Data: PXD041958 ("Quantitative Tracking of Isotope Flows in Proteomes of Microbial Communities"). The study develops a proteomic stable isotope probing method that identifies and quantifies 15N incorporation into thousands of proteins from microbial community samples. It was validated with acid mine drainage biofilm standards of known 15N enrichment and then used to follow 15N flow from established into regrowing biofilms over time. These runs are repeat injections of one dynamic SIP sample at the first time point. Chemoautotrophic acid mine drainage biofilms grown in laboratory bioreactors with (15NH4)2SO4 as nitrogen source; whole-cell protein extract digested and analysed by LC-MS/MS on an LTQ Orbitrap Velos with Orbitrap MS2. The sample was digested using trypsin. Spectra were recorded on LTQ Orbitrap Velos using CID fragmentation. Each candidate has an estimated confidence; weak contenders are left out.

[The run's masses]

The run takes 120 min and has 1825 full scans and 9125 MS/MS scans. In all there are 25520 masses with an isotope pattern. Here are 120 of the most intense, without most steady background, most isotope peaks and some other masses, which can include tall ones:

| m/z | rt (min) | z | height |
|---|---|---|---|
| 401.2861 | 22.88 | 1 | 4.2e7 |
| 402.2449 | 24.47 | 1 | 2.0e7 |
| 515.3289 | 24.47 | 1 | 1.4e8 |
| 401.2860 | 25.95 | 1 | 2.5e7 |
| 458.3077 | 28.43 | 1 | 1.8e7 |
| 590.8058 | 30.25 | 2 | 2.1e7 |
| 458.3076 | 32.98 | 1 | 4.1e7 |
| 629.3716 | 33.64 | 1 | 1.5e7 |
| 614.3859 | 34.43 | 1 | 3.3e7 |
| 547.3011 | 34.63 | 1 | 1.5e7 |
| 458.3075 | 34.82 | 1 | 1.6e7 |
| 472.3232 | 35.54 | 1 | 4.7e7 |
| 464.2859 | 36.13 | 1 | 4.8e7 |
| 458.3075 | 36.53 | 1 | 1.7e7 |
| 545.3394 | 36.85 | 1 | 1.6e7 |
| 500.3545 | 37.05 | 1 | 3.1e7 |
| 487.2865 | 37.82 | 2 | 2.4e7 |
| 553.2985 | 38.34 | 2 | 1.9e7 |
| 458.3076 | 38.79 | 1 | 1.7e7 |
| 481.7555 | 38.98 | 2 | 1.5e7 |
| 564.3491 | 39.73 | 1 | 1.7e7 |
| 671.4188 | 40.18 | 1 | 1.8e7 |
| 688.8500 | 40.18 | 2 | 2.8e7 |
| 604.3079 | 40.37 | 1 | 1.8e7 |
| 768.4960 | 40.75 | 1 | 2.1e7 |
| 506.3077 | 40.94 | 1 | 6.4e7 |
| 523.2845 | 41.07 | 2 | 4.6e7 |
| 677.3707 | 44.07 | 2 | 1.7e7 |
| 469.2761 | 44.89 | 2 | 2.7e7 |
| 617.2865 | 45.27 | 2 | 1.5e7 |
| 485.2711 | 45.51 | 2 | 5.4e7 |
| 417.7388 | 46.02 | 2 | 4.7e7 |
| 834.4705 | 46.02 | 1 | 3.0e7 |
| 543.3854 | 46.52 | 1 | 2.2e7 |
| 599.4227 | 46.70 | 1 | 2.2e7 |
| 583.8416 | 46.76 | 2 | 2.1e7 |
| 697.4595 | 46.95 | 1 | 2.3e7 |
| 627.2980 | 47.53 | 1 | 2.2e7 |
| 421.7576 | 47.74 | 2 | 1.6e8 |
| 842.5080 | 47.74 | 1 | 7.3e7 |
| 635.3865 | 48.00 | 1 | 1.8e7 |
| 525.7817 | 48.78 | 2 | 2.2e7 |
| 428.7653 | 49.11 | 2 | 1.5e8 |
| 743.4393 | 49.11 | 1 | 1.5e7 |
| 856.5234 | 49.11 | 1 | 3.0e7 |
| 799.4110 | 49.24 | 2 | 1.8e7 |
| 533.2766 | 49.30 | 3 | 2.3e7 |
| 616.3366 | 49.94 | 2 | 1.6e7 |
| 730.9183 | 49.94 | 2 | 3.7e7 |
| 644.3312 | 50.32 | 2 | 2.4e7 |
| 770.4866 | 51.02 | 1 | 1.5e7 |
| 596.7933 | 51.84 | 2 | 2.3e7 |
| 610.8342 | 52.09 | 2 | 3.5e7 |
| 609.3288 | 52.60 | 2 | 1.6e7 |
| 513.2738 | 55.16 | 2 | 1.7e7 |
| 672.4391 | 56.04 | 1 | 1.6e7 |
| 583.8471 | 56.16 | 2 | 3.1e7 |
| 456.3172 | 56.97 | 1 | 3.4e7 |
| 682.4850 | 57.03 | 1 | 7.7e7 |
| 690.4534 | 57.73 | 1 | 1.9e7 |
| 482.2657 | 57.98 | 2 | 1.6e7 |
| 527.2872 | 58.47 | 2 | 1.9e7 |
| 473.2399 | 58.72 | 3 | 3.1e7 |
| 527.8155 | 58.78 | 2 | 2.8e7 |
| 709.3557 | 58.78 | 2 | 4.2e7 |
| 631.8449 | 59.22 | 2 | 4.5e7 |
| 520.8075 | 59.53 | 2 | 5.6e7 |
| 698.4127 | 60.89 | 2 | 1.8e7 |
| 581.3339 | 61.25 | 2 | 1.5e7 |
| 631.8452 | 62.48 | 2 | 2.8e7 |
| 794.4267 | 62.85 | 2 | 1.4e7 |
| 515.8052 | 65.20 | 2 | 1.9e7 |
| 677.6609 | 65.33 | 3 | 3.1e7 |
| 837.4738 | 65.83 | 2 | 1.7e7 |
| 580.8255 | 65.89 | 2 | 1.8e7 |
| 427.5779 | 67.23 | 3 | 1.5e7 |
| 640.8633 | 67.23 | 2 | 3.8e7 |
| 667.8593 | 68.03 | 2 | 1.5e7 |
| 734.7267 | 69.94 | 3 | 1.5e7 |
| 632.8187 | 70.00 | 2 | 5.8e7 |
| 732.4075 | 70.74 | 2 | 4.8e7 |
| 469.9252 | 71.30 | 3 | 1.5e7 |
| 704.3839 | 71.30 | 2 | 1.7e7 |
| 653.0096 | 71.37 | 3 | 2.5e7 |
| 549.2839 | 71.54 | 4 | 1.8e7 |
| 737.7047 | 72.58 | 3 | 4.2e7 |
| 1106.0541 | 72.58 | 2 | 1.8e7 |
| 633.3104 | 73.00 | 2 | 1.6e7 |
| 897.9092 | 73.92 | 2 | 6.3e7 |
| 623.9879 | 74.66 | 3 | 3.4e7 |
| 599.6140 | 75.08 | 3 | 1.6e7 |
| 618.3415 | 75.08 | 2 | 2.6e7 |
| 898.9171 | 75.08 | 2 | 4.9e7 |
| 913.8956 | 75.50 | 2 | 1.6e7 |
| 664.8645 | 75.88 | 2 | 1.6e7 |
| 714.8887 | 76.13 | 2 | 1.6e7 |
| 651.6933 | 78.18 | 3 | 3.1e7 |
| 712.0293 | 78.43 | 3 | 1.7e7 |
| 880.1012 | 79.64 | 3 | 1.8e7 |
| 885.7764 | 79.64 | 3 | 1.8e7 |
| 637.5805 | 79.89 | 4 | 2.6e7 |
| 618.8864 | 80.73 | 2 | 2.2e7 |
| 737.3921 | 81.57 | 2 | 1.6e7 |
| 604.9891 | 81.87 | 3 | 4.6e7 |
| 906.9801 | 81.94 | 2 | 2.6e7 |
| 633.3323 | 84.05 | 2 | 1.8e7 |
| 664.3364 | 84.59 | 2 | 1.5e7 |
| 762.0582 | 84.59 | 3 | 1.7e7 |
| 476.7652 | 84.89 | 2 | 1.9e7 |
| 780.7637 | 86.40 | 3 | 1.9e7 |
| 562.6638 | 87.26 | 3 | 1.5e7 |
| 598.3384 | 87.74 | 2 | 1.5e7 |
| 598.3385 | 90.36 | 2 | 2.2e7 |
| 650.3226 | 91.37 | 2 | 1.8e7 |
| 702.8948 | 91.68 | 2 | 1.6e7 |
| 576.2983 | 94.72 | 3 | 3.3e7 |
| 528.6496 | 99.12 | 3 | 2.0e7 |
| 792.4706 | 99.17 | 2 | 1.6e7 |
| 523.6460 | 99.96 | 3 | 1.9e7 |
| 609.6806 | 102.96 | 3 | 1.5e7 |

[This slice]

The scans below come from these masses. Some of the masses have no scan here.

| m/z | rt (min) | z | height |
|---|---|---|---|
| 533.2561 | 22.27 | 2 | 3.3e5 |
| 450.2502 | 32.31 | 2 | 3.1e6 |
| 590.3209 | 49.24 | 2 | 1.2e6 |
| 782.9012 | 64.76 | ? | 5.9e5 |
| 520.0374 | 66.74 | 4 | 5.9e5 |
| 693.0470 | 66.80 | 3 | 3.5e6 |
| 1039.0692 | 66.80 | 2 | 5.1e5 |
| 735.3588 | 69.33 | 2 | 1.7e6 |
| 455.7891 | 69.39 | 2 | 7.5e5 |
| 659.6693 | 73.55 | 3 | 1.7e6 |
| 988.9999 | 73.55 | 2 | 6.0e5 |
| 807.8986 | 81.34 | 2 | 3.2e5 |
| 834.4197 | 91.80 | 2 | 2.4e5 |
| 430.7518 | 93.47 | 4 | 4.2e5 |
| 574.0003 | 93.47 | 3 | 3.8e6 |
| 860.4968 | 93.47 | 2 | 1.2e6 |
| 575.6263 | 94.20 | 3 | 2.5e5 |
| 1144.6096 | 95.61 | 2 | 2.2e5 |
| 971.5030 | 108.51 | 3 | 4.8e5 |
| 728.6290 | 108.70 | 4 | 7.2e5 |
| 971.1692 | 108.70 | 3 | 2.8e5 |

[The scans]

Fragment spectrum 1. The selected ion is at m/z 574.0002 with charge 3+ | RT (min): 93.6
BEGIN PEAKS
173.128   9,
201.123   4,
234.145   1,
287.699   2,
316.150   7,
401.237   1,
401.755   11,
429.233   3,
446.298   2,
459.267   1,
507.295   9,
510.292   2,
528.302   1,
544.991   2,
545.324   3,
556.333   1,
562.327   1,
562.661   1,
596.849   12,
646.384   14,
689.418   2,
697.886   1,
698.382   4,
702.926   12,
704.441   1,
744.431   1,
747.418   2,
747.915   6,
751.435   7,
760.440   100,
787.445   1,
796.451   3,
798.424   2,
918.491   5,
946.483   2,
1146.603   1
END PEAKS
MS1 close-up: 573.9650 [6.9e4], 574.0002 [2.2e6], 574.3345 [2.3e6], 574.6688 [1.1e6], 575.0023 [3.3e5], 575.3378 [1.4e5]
Annotation: y2 at 234.145 | y4 at 446.298 | y5++ at 287.699 | y6 at 689.418 | y7++ at 401.755 | y8++ at 459.267 | y10++ at 596.849 | y11++ at 646.384 | y12++ at 702.926 | y13++ at 760.440 | y13+++ at 507.295 | y14+++ at 544.991 | b2 at 201.123 | b3 at 316.150 | b4 at 429.233 | b5 at 528.302 | b8 at 918.491 | b10 at 1146.603 | b14++ at 787.445 | y13-H2O++ at 751.435 | b5-H2O at 510.292 | a2 at 173.128 | a4 at 401.237 | y14+++ M+1 at 545.324
Shortlist: {"SIDLVFKDLDKLVSK": "99%"}

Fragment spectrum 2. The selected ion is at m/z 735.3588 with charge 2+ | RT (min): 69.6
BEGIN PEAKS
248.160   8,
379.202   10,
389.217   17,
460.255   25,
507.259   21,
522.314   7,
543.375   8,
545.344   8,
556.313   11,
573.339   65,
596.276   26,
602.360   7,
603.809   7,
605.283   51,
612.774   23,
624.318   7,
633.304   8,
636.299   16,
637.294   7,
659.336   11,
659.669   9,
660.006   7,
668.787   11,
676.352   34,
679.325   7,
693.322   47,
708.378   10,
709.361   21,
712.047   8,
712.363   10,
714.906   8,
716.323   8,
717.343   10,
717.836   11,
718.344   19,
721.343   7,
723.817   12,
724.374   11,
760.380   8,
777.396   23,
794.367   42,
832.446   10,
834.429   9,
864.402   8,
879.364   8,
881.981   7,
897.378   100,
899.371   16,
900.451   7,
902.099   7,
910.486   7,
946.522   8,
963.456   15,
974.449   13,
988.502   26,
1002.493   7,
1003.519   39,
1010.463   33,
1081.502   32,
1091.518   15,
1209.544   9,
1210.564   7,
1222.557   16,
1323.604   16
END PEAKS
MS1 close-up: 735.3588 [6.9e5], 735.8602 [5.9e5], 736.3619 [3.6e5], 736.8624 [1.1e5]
Annotation: y2 at 248.160 | y3 at 379.202 | y4 at 507.259 | y5 at 636.299 | y6 at 693.322 | y7 at 794.367 | y8 at 897.378 | y9 at 1010.463 | y10 at 1081.502 | y11++ at 605.283 | b3 at 389.217 | b4 at 460.255 | b5 at 573.339 | b6 at 676.352 | b7 at 777.396 | b9 at 963.456 | b10 at 1091.518 | b11 at 1222.557 | b12 at 1323.604 | y8-H2O at 879.364 | y11-H2O++ at 596.276 | b5-NH3 at 556.313 | a5 at 545.344
Shortlist: {"LFQALCTGEQMTK": "99%"}

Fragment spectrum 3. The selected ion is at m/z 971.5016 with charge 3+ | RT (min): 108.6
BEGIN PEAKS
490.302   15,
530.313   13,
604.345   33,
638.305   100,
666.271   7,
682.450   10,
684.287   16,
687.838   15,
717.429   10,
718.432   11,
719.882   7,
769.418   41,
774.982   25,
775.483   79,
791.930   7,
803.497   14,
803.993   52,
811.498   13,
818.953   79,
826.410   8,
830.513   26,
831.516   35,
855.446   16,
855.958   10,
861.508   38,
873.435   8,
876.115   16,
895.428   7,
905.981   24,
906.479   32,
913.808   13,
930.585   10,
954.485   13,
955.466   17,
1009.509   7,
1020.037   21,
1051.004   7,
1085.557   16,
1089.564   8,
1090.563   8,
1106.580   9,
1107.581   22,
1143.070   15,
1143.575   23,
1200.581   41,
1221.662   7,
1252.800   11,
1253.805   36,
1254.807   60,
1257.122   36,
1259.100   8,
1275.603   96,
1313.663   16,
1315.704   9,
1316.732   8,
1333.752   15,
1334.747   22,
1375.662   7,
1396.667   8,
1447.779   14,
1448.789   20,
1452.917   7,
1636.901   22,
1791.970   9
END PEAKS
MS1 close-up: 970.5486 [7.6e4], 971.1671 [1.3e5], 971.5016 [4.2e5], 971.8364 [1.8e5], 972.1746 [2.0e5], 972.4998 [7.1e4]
Annotation: y5 at 530.313 | y18++ at 855.446 | y19++ at 905.981 | y21++ at 1020.037 | y22++ at 1085.557 | y23++ at 1143.070 | y24++ at 1200.581 | y25++ at 1257.122 | y26++ at 1313.663 | y26+++ at 876.115 | y27+++ at 913.808 | b8 at 873.435 | y20-H2O++ at 954.485 | y19++ M+1 at 906.479 | y23++ M+1 at 1143.575
Shortlist: {"TAIILDDMIDTAGTITHGATAAIDAGARR selected as M+1": "90%"}

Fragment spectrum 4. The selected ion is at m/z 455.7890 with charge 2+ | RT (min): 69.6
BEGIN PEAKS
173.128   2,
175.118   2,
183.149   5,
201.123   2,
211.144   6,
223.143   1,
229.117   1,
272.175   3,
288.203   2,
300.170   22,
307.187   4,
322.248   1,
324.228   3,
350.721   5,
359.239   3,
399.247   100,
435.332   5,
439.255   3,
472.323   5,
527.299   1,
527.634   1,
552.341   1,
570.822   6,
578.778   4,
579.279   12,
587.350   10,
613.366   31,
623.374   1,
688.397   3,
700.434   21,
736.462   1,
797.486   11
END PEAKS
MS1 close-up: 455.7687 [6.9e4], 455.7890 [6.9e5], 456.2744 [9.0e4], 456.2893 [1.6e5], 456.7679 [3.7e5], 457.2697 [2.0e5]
Annotation: y1 at 175.118 | y2 at 288.203 | y3 at 359.239 | y4 at 472.323 | y5 at 587.350 | y6 at 700.434 | y6++ at 350.721 | y7 at 797.486 | y7++ at 399.247 | b2 at 211.144 | b3 at 324.228 | b4 at 439.255 | b5 at 552.341 | b6 at 623.374 | b7 at 736.462 | a2 at 183.149 | ID-CO internal at 201.123 | ID internal at 229.117
Shortlist: {"IPIDLAIR": "99%"}

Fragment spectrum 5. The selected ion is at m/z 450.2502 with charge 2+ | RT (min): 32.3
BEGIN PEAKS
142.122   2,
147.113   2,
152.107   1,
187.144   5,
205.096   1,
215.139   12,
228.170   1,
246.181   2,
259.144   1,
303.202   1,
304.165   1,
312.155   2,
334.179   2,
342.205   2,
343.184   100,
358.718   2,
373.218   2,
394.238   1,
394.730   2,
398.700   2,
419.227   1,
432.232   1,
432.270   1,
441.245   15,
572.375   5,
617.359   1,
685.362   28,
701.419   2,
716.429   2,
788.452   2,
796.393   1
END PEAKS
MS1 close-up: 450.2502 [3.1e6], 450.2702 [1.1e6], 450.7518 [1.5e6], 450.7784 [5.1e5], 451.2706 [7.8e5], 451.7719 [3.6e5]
Annotation: none
Shortlist: unassigned

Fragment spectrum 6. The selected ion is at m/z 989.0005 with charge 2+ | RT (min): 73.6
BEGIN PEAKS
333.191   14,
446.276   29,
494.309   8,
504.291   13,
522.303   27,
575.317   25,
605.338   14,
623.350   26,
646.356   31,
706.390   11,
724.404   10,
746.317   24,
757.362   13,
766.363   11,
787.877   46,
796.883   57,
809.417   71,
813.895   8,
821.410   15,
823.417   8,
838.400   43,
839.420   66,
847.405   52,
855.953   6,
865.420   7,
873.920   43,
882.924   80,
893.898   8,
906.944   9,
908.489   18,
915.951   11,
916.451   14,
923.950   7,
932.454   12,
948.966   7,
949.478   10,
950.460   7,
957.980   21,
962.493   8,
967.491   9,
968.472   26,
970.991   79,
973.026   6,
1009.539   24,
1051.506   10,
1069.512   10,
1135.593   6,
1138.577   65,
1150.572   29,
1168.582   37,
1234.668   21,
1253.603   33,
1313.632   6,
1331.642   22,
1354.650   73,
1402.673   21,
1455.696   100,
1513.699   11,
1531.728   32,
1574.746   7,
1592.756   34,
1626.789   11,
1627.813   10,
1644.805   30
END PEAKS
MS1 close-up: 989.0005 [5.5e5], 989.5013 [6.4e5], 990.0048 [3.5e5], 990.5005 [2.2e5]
Annotation: y2 at 333.191 | y3 at 446.276 | y4 at 575.317 | y5 at 646.356 | y6 at 809.417 | y7 at 908.489 | y8 at 1009.539 | y9 at 1138.577 | y10 at 1253.603 | y11 at 1354.650 | y12 at 1455.696 | y13 at 1592.756 | y13++ at 796.883 | y14++ at 847.405 | y15++ at 882.924 | y16++ at 932.454 | b5 at 522.303 | b6 at 623.350 | b7 at 724.404 | b8 at 839.420 | b9 at 968.472 | b10 at 1069.512 | b11 at 1168.582 | b12 at 1331.642 | b13 at 1402.673 | b14 at 1531.728 | b14++ at 766.363 | b15 at 1644.805 | b16++ at 915.951 | y13-H2O at 1574.746 | y13-H2O++ at 787.877 | y14-H2O++ at 838.400 | y15-H2O++ at 873.920 | y16-NH3++ at 923.950 | b5-H2O at 504.291 | b6-H2O at 605.338 | b7-H2O at 706.390 | b8-H2O at 821.410 | b9-H2O at 950.460 | b10-H2O at 1051.506 | b11-H2O at 1150.572 | b12-H2O at 1313.632 | b14-H2O++ at 757.362 | b15-H2O at 1626.789 | b15-H2O++ at 813.895 | b16-H2O++ at 906.944 | a5 at 494.309 | b16++ M+1 at 916.451
Shortlist: {"IVATHTTDETVYAELWK": "99%"}

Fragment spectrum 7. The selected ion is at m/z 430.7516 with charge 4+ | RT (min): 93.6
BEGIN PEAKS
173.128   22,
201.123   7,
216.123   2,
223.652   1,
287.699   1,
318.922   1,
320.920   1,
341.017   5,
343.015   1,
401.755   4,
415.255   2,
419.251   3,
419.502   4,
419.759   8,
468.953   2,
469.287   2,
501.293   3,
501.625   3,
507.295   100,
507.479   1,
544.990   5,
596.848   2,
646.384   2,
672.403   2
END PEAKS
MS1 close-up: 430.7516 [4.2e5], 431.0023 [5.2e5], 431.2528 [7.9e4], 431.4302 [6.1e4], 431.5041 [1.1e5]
Same neutral mass as scan 1, at another charge and at about the same time. Recurring here: scan 1's b2, y5++, y7++, y10++, y11++, y13+++ and y14+++.
Annotation: y4++ at 223.652 | y5++ at 287.699 | y7++ at 401.755 | y10++ at 596.848 | y11++ at 646.384 | y12+++ at 468.953 | y13+++ at 507.295 | y14+++ at 544.990 | b2 at 201.123 | a2 at 173.128 | y12+++ M+1 at 469.287
Shortlist: {"SIDLVFKDLDKLVSK": "99%"}

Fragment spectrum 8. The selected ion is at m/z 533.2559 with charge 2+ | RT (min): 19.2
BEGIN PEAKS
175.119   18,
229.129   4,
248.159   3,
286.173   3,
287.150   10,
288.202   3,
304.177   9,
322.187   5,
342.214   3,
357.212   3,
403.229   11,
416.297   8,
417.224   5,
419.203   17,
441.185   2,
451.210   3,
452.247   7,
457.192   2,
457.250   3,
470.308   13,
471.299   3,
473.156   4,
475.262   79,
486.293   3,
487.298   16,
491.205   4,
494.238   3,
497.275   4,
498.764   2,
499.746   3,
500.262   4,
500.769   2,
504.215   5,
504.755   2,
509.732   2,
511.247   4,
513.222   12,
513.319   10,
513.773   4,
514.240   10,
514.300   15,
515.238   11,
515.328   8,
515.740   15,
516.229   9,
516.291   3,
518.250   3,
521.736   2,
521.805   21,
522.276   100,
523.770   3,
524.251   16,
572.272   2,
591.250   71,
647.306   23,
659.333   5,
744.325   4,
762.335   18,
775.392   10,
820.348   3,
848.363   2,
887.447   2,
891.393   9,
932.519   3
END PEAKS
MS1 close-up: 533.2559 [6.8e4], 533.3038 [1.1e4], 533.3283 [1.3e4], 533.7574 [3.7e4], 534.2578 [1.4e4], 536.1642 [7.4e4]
Annotation: y1 at 175.119 | y5 at 475.262 | y7 at 647.306 | y8 at 762.335 | b2 at 304.177 | b3 at 419.203 | b5 at 591.250 | b9 at 891.393 | y2-NH3 at 229.129 | y5-H2O at 457.250 | y6-H2O at 572.272 | y8-H2O at 744.325 | y9-NH3++ at 451.210 | b2-NH3 at 287.150 | parent-H2O++ at 524.251
Shortlist: {"FRDGN(+0.98)GTAAR": "99%"}

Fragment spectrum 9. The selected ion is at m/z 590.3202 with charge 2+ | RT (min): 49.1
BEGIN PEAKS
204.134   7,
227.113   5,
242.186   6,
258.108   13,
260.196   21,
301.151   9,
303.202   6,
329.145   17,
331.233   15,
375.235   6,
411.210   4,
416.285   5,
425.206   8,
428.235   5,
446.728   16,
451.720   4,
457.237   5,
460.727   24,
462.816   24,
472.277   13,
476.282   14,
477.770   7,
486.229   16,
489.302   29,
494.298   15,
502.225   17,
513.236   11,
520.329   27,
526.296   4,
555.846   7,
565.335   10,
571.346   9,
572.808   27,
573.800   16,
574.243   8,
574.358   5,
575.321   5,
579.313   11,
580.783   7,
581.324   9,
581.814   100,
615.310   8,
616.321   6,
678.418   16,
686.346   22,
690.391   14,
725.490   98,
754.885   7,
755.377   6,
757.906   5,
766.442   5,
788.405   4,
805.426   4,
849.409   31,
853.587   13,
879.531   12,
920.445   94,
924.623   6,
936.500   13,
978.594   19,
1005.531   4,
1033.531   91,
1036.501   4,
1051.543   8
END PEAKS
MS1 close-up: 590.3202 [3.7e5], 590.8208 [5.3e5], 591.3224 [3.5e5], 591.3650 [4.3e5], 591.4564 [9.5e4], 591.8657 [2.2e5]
Annotation: y2 at 260.196 | y3 at 331.233 | y4 at 494.298 | y5 at 565.335 | y6 at 678.418 | y8 at 936.500 | b4 at 502.225 | b5 at 615.310 | b6 at 686.346 | b7 at 849.409 | b7++ at 425.206 | b8 at 920.445 | b8++ at 460.727 | b9 at 1033.531 | y2-H2O at 242.186 | b2-NH3 at 227.113 | b8-H2O++ at 451.720 | a9 at 1005.531 | parent-NH3++ at 581.814
Shortlist: {"SREEIAYALK": "99%"}

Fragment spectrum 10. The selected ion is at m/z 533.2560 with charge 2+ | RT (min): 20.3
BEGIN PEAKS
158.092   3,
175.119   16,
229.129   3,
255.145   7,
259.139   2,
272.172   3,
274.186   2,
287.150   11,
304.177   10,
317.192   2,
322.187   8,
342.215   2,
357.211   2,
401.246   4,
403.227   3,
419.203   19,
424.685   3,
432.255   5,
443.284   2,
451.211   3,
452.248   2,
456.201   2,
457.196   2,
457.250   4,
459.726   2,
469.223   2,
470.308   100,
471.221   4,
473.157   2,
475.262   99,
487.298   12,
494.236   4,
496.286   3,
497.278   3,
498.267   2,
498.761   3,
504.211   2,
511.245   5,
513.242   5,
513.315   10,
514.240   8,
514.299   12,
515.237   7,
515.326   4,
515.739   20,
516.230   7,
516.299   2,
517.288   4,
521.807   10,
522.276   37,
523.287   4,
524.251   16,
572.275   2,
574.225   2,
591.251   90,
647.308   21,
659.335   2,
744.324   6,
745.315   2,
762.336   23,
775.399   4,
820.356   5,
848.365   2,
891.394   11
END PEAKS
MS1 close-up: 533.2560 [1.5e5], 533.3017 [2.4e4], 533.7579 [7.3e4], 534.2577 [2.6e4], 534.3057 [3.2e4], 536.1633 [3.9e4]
Same precursor as scan 8. The peaks in common include that scan's b2, b3, b5, b9, y1, y5, y7 and y8.
Annotation: y1 at 175.119 | y3 at 317.192 | y5 at 475.262 | y7 at 647.308 | y8 at 762.336 | y9++ at 459.726 | b2 at 304.177 | b3 at 419.203 | b5 at 591.251 | b8 at 820.356 | b9 at 891.394 | y1-NH3 at 158.092 | y2-NH3 at 229.129 | y5-H2O at 457.250 | y6-H2O at 572.275 | y8-H2O at 744.324 | y8-NH3 at 745.315 | y9-NH3++ at 451.211 | b2-NH3 at 287.150 | b5-NH3 at 574.225 | parent-H2O++ at 524.251
Shortlist: {"FRDGN(+0.98)GTAAR": "99%"}

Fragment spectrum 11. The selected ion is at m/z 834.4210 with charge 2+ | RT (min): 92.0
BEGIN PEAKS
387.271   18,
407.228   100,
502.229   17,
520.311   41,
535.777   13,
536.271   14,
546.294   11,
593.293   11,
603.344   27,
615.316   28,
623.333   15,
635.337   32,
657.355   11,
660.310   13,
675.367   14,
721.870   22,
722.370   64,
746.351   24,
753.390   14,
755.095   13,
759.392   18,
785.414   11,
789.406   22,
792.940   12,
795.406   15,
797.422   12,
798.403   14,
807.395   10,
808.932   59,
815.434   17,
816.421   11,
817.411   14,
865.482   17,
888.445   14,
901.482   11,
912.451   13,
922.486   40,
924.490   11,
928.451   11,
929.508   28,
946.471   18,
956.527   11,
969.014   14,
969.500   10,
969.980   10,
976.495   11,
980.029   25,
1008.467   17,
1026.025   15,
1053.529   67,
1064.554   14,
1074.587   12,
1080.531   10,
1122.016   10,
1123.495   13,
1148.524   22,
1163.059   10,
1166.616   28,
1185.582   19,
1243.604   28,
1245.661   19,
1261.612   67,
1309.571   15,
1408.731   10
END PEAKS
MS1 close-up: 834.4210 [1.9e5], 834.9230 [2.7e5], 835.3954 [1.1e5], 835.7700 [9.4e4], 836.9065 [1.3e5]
Annotation: y3 at 407.228 | y4 at 520.311 | y5 at 635.337 | y6 at 722.370 | y8 at 922.486 | y9 at 1053.529 | y10 at 1166.616 | y12 at 1408.731 | b4 at 502.229 | b5 at 615.316 | b6 at 746.351 | b8 at 946.471 | b10 at 1148.524 | b11 at 1261.612 | b8-H2O at 928.451 | b11-H2O at 1243.604
Shortlist: {"MQELIMSLSDLPYK": "99%"}

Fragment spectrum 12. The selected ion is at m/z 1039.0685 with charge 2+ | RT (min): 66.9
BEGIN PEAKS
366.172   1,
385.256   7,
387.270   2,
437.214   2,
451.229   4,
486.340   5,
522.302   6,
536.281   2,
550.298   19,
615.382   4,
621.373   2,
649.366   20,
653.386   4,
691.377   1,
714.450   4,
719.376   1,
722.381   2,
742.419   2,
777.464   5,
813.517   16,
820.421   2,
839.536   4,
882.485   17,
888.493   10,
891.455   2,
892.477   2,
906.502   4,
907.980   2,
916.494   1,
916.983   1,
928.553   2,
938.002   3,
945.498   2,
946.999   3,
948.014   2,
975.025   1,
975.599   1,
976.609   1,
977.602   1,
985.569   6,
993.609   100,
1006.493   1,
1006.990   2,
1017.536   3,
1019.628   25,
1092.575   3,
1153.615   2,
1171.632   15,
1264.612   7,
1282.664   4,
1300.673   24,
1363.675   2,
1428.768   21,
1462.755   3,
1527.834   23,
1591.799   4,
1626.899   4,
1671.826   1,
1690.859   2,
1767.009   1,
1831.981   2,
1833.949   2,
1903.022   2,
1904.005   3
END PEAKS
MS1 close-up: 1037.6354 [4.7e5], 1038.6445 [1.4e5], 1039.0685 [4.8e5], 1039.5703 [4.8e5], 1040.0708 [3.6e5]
Annotation: y3 at 387.270 | y4 at 486.340 | y5 at 615.382 | y6 at 714.450 | y7 at 813.517 | y8 at 928.553 | y9 at 985.569 | y11 at 1171.632 | y12 at 1300.673 | y13 at 1428.768 | y14 at 1527.834 | y15 at 1626.899 | y16++ at 882.485 | y17++ at 946.999 | b4 at 451.229 | b5 at 550.298 | b6 at 649.366 | b7 at 777.464 | b8 at 906.502 | b10 at 1092.575 | b12 at 1264.612 | b13 at 1363.675 | b14 at 1462.755 | b15 at 1591.799 | b16 at 1690.859 | b18 at 1903.022 | y11-H2O at 1153.615 | y12-H2O at 1282.664 | y17-H2O++ at 938.002 | b8-H2O at 888.493 | b9-H2O at 1017.536 | a5 at 522.302 | a6 at 621.373 | AEHV internal at 437.214
Shortlist: {"IAEHVVKEEGGDVVEVLVR": "99%"}

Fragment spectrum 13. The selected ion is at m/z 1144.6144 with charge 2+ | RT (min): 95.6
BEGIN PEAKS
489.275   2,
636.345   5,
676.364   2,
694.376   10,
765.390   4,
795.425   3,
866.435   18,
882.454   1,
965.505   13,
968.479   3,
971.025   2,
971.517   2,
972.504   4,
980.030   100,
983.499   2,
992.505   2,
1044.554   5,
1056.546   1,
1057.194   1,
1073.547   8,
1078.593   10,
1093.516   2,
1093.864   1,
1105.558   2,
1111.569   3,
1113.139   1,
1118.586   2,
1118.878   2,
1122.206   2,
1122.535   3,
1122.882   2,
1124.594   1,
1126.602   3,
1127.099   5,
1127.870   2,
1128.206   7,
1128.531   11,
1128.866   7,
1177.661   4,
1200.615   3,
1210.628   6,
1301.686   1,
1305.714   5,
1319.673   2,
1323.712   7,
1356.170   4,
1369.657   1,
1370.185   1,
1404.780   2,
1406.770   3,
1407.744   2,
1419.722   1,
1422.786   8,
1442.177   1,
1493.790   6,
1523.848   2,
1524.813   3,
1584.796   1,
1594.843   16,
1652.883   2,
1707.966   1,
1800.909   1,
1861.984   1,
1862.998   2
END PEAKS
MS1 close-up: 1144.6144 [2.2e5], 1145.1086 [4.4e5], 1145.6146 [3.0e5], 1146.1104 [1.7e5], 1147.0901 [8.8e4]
Annotation: y4 at 489.275 | y5 at 636.345 | y6 at 765.390 | y7 at 866.435 | y8 at 965.505 | y9 at 1078.593 | y10 at 1177.661 | y11 at 1305.714 | y12 at 1406.770 | y13 at 1493.790 | y14 at 1594.843 | y17 at 1861.984 | y18++ at 980.030 | y19++ at 1044.554 | b7 at 694.376 | b8 at 795.425 | b9 at 882.454 | b10 at 983.499 | b11 at 1111.569 | b12 at 1210.628 | b13 at 1323.712 | b14 at 1422.786 | b15 at 1523.848 | b16 at 1652.883 | y18-H2O++ at 971.025 | y18-NH3++ at 971.517 | b7-H2O at 676.364 | b14-H2O at 1404.780 | y17 M+1 at 1862.998
Shortlist: {"VTEPPGITSTQVIVTEFSNIR": "90%"}

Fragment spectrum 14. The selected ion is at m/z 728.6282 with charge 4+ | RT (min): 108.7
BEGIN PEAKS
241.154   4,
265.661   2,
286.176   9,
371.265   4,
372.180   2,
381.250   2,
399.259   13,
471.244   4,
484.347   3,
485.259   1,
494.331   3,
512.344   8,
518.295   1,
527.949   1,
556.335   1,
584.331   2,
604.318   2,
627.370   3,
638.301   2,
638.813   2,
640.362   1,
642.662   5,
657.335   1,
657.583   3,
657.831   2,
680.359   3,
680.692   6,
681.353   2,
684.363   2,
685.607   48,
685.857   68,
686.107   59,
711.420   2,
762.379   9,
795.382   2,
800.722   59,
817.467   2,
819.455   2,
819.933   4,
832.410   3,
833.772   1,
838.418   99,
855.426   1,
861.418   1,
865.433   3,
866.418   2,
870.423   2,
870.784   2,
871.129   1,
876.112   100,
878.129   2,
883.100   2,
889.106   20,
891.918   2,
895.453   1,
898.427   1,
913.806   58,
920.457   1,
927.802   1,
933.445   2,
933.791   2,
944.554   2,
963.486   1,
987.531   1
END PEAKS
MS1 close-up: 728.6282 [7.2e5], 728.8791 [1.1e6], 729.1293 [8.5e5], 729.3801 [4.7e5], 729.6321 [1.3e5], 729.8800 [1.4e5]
Annotation: y5++ at 265.661 | y14++ at 684.363 | y16+++ at 527.949 | y17++ at 819.933 | y19+++ at 604.318 | y20++ at 963.486 | y20+++ at 642.662 | y21+++ at 680.359 | y23+++ at 762.379 | y24+++ at 800.722 | y25+++ at 838.418 | y26+++ at 876.112 | y26++++ at 657.335 | y27+++ at 913.806 | y27++++ at 685.607 | b3 at 286.176 | b4 at 399.259 | b5 at 512.344 | b6 at 627.370 | b18++ at 920.457 | b4-H2O at 381.250 | b5-H2O at 494.331 | b8-H2O at 855.426 | a4 at 371.265 | a5 at 484.347 | y26++++ M+1 at 657.583 | y26++++ M+2 at 657.831 | y21+++ M+1 at 680.692 | y27++++ M+1 at 685.857 | y27++++ M+2 at 686.107
Shortlist: {"TAIILDDMIDTAGTITHGATAAIDAGARR": "90%"}

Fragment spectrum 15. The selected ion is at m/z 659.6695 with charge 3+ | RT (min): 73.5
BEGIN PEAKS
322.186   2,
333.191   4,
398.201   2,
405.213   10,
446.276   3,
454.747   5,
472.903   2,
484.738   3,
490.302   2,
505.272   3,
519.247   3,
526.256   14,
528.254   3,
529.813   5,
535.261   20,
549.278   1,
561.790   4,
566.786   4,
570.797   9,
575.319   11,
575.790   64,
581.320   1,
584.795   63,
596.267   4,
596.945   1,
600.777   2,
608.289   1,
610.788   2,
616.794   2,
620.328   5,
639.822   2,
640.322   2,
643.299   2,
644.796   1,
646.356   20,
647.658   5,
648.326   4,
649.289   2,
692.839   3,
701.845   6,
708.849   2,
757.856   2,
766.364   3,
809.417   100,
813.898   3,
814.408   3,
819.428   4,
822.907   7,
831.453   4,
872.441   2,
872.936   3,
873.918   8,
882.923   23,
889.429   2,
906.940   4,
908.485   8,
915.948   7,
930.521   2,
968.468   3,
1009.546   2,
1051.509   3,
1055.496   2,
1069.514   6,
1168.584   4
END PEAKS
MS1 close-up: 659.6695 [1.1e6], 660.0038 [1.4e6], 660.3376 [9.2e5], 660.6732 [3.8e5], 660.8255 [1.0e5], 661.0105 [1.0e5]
Same neutral mass as scan 6, in a different charge state and at about the same time. Recurring here: scan 6's b16++, y2, y3, y4, y5, y6, y7 and y15++.
Annotation: y2 at 333.191 | y3 at 446.276 | y4 at 575.319 | y5 at 646.356 | y6 at 809.417 | y6++ at 405.213 | y7 at 908.485 | y7++ at 454.747 | y8++ at 505.272 | y15++ at 882.923 | b9 at 968.468 | b9++ at 484.738 | b10 at 1069.514 | b10++ at 535.261 | b11 at 1168.584 | b11++ at 584.795 | b13++ at 701.845 | b14++ at 766.364 | b15++ at 822.907 | b16++ at 915.948 | y15-H2O++ at 873.918 | b10-H2O at 1051.509 | b10-H2O++ at 526.256 | b11-H2O++ at 575.790 | b13-H2O++ at 692.839 | b15-H2O++ at 813.898 | b16-H2O++ at 906.940
Shortlist: {"IVATHTTDETVYAELWK": "99%"}

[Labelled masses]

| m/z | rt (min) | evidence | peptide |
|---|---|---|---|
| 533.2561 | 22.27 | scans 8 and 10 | FRDGN(+0.98)GTAAR |
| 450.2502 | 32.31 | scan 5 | unassigned |
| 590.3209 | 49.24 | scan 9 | SREEIAYALK |
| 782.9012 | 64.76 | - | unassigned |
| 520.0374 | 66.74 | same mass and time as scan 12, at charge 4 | IAEHVVKEEGGDVVEVLVR |
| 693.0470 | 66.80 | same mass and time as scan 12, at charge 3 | IAEHVVKEEGGDVVEVLVR |
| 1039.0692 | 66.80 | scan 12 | IAEHVVKEEGGDVVEVLVR |
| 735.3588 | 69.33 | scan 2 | LFQALCTGEQMTK |
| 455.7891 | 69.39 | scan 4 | IPIDLAIR |
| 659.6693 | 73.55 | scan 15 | IVATHTTDETVYAELWK |
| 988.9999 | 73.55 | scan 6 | IVATHTTDETVYAELWK |
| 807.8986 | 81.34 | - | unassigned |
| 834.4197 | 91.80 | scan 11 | MQELIMSLSDLPYK |
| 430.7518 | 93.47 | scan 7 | SIDLVFKDLDKLVSK |
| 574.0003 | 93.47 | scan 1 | SIDLVFKDLDKLVSK |
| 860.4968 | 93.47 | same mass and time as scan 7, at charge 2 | SIDLVFKDLDKLVSK |
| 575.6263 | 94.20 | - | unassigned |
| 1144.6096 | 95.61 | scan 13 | VTEPPGITSTQVIVTEFSNIR |
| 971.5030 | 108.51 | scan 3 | TAIILDDMIDTAGTITHGATAAIDAGARR selected as M+1 |
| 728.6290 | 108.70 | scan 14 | TAIILDDMIDTAGTITHGATAAIDAGARR |
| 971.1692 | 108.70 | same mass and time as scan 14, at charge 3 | TAIILDDMIDTAGTITHGATAAIDAGARR |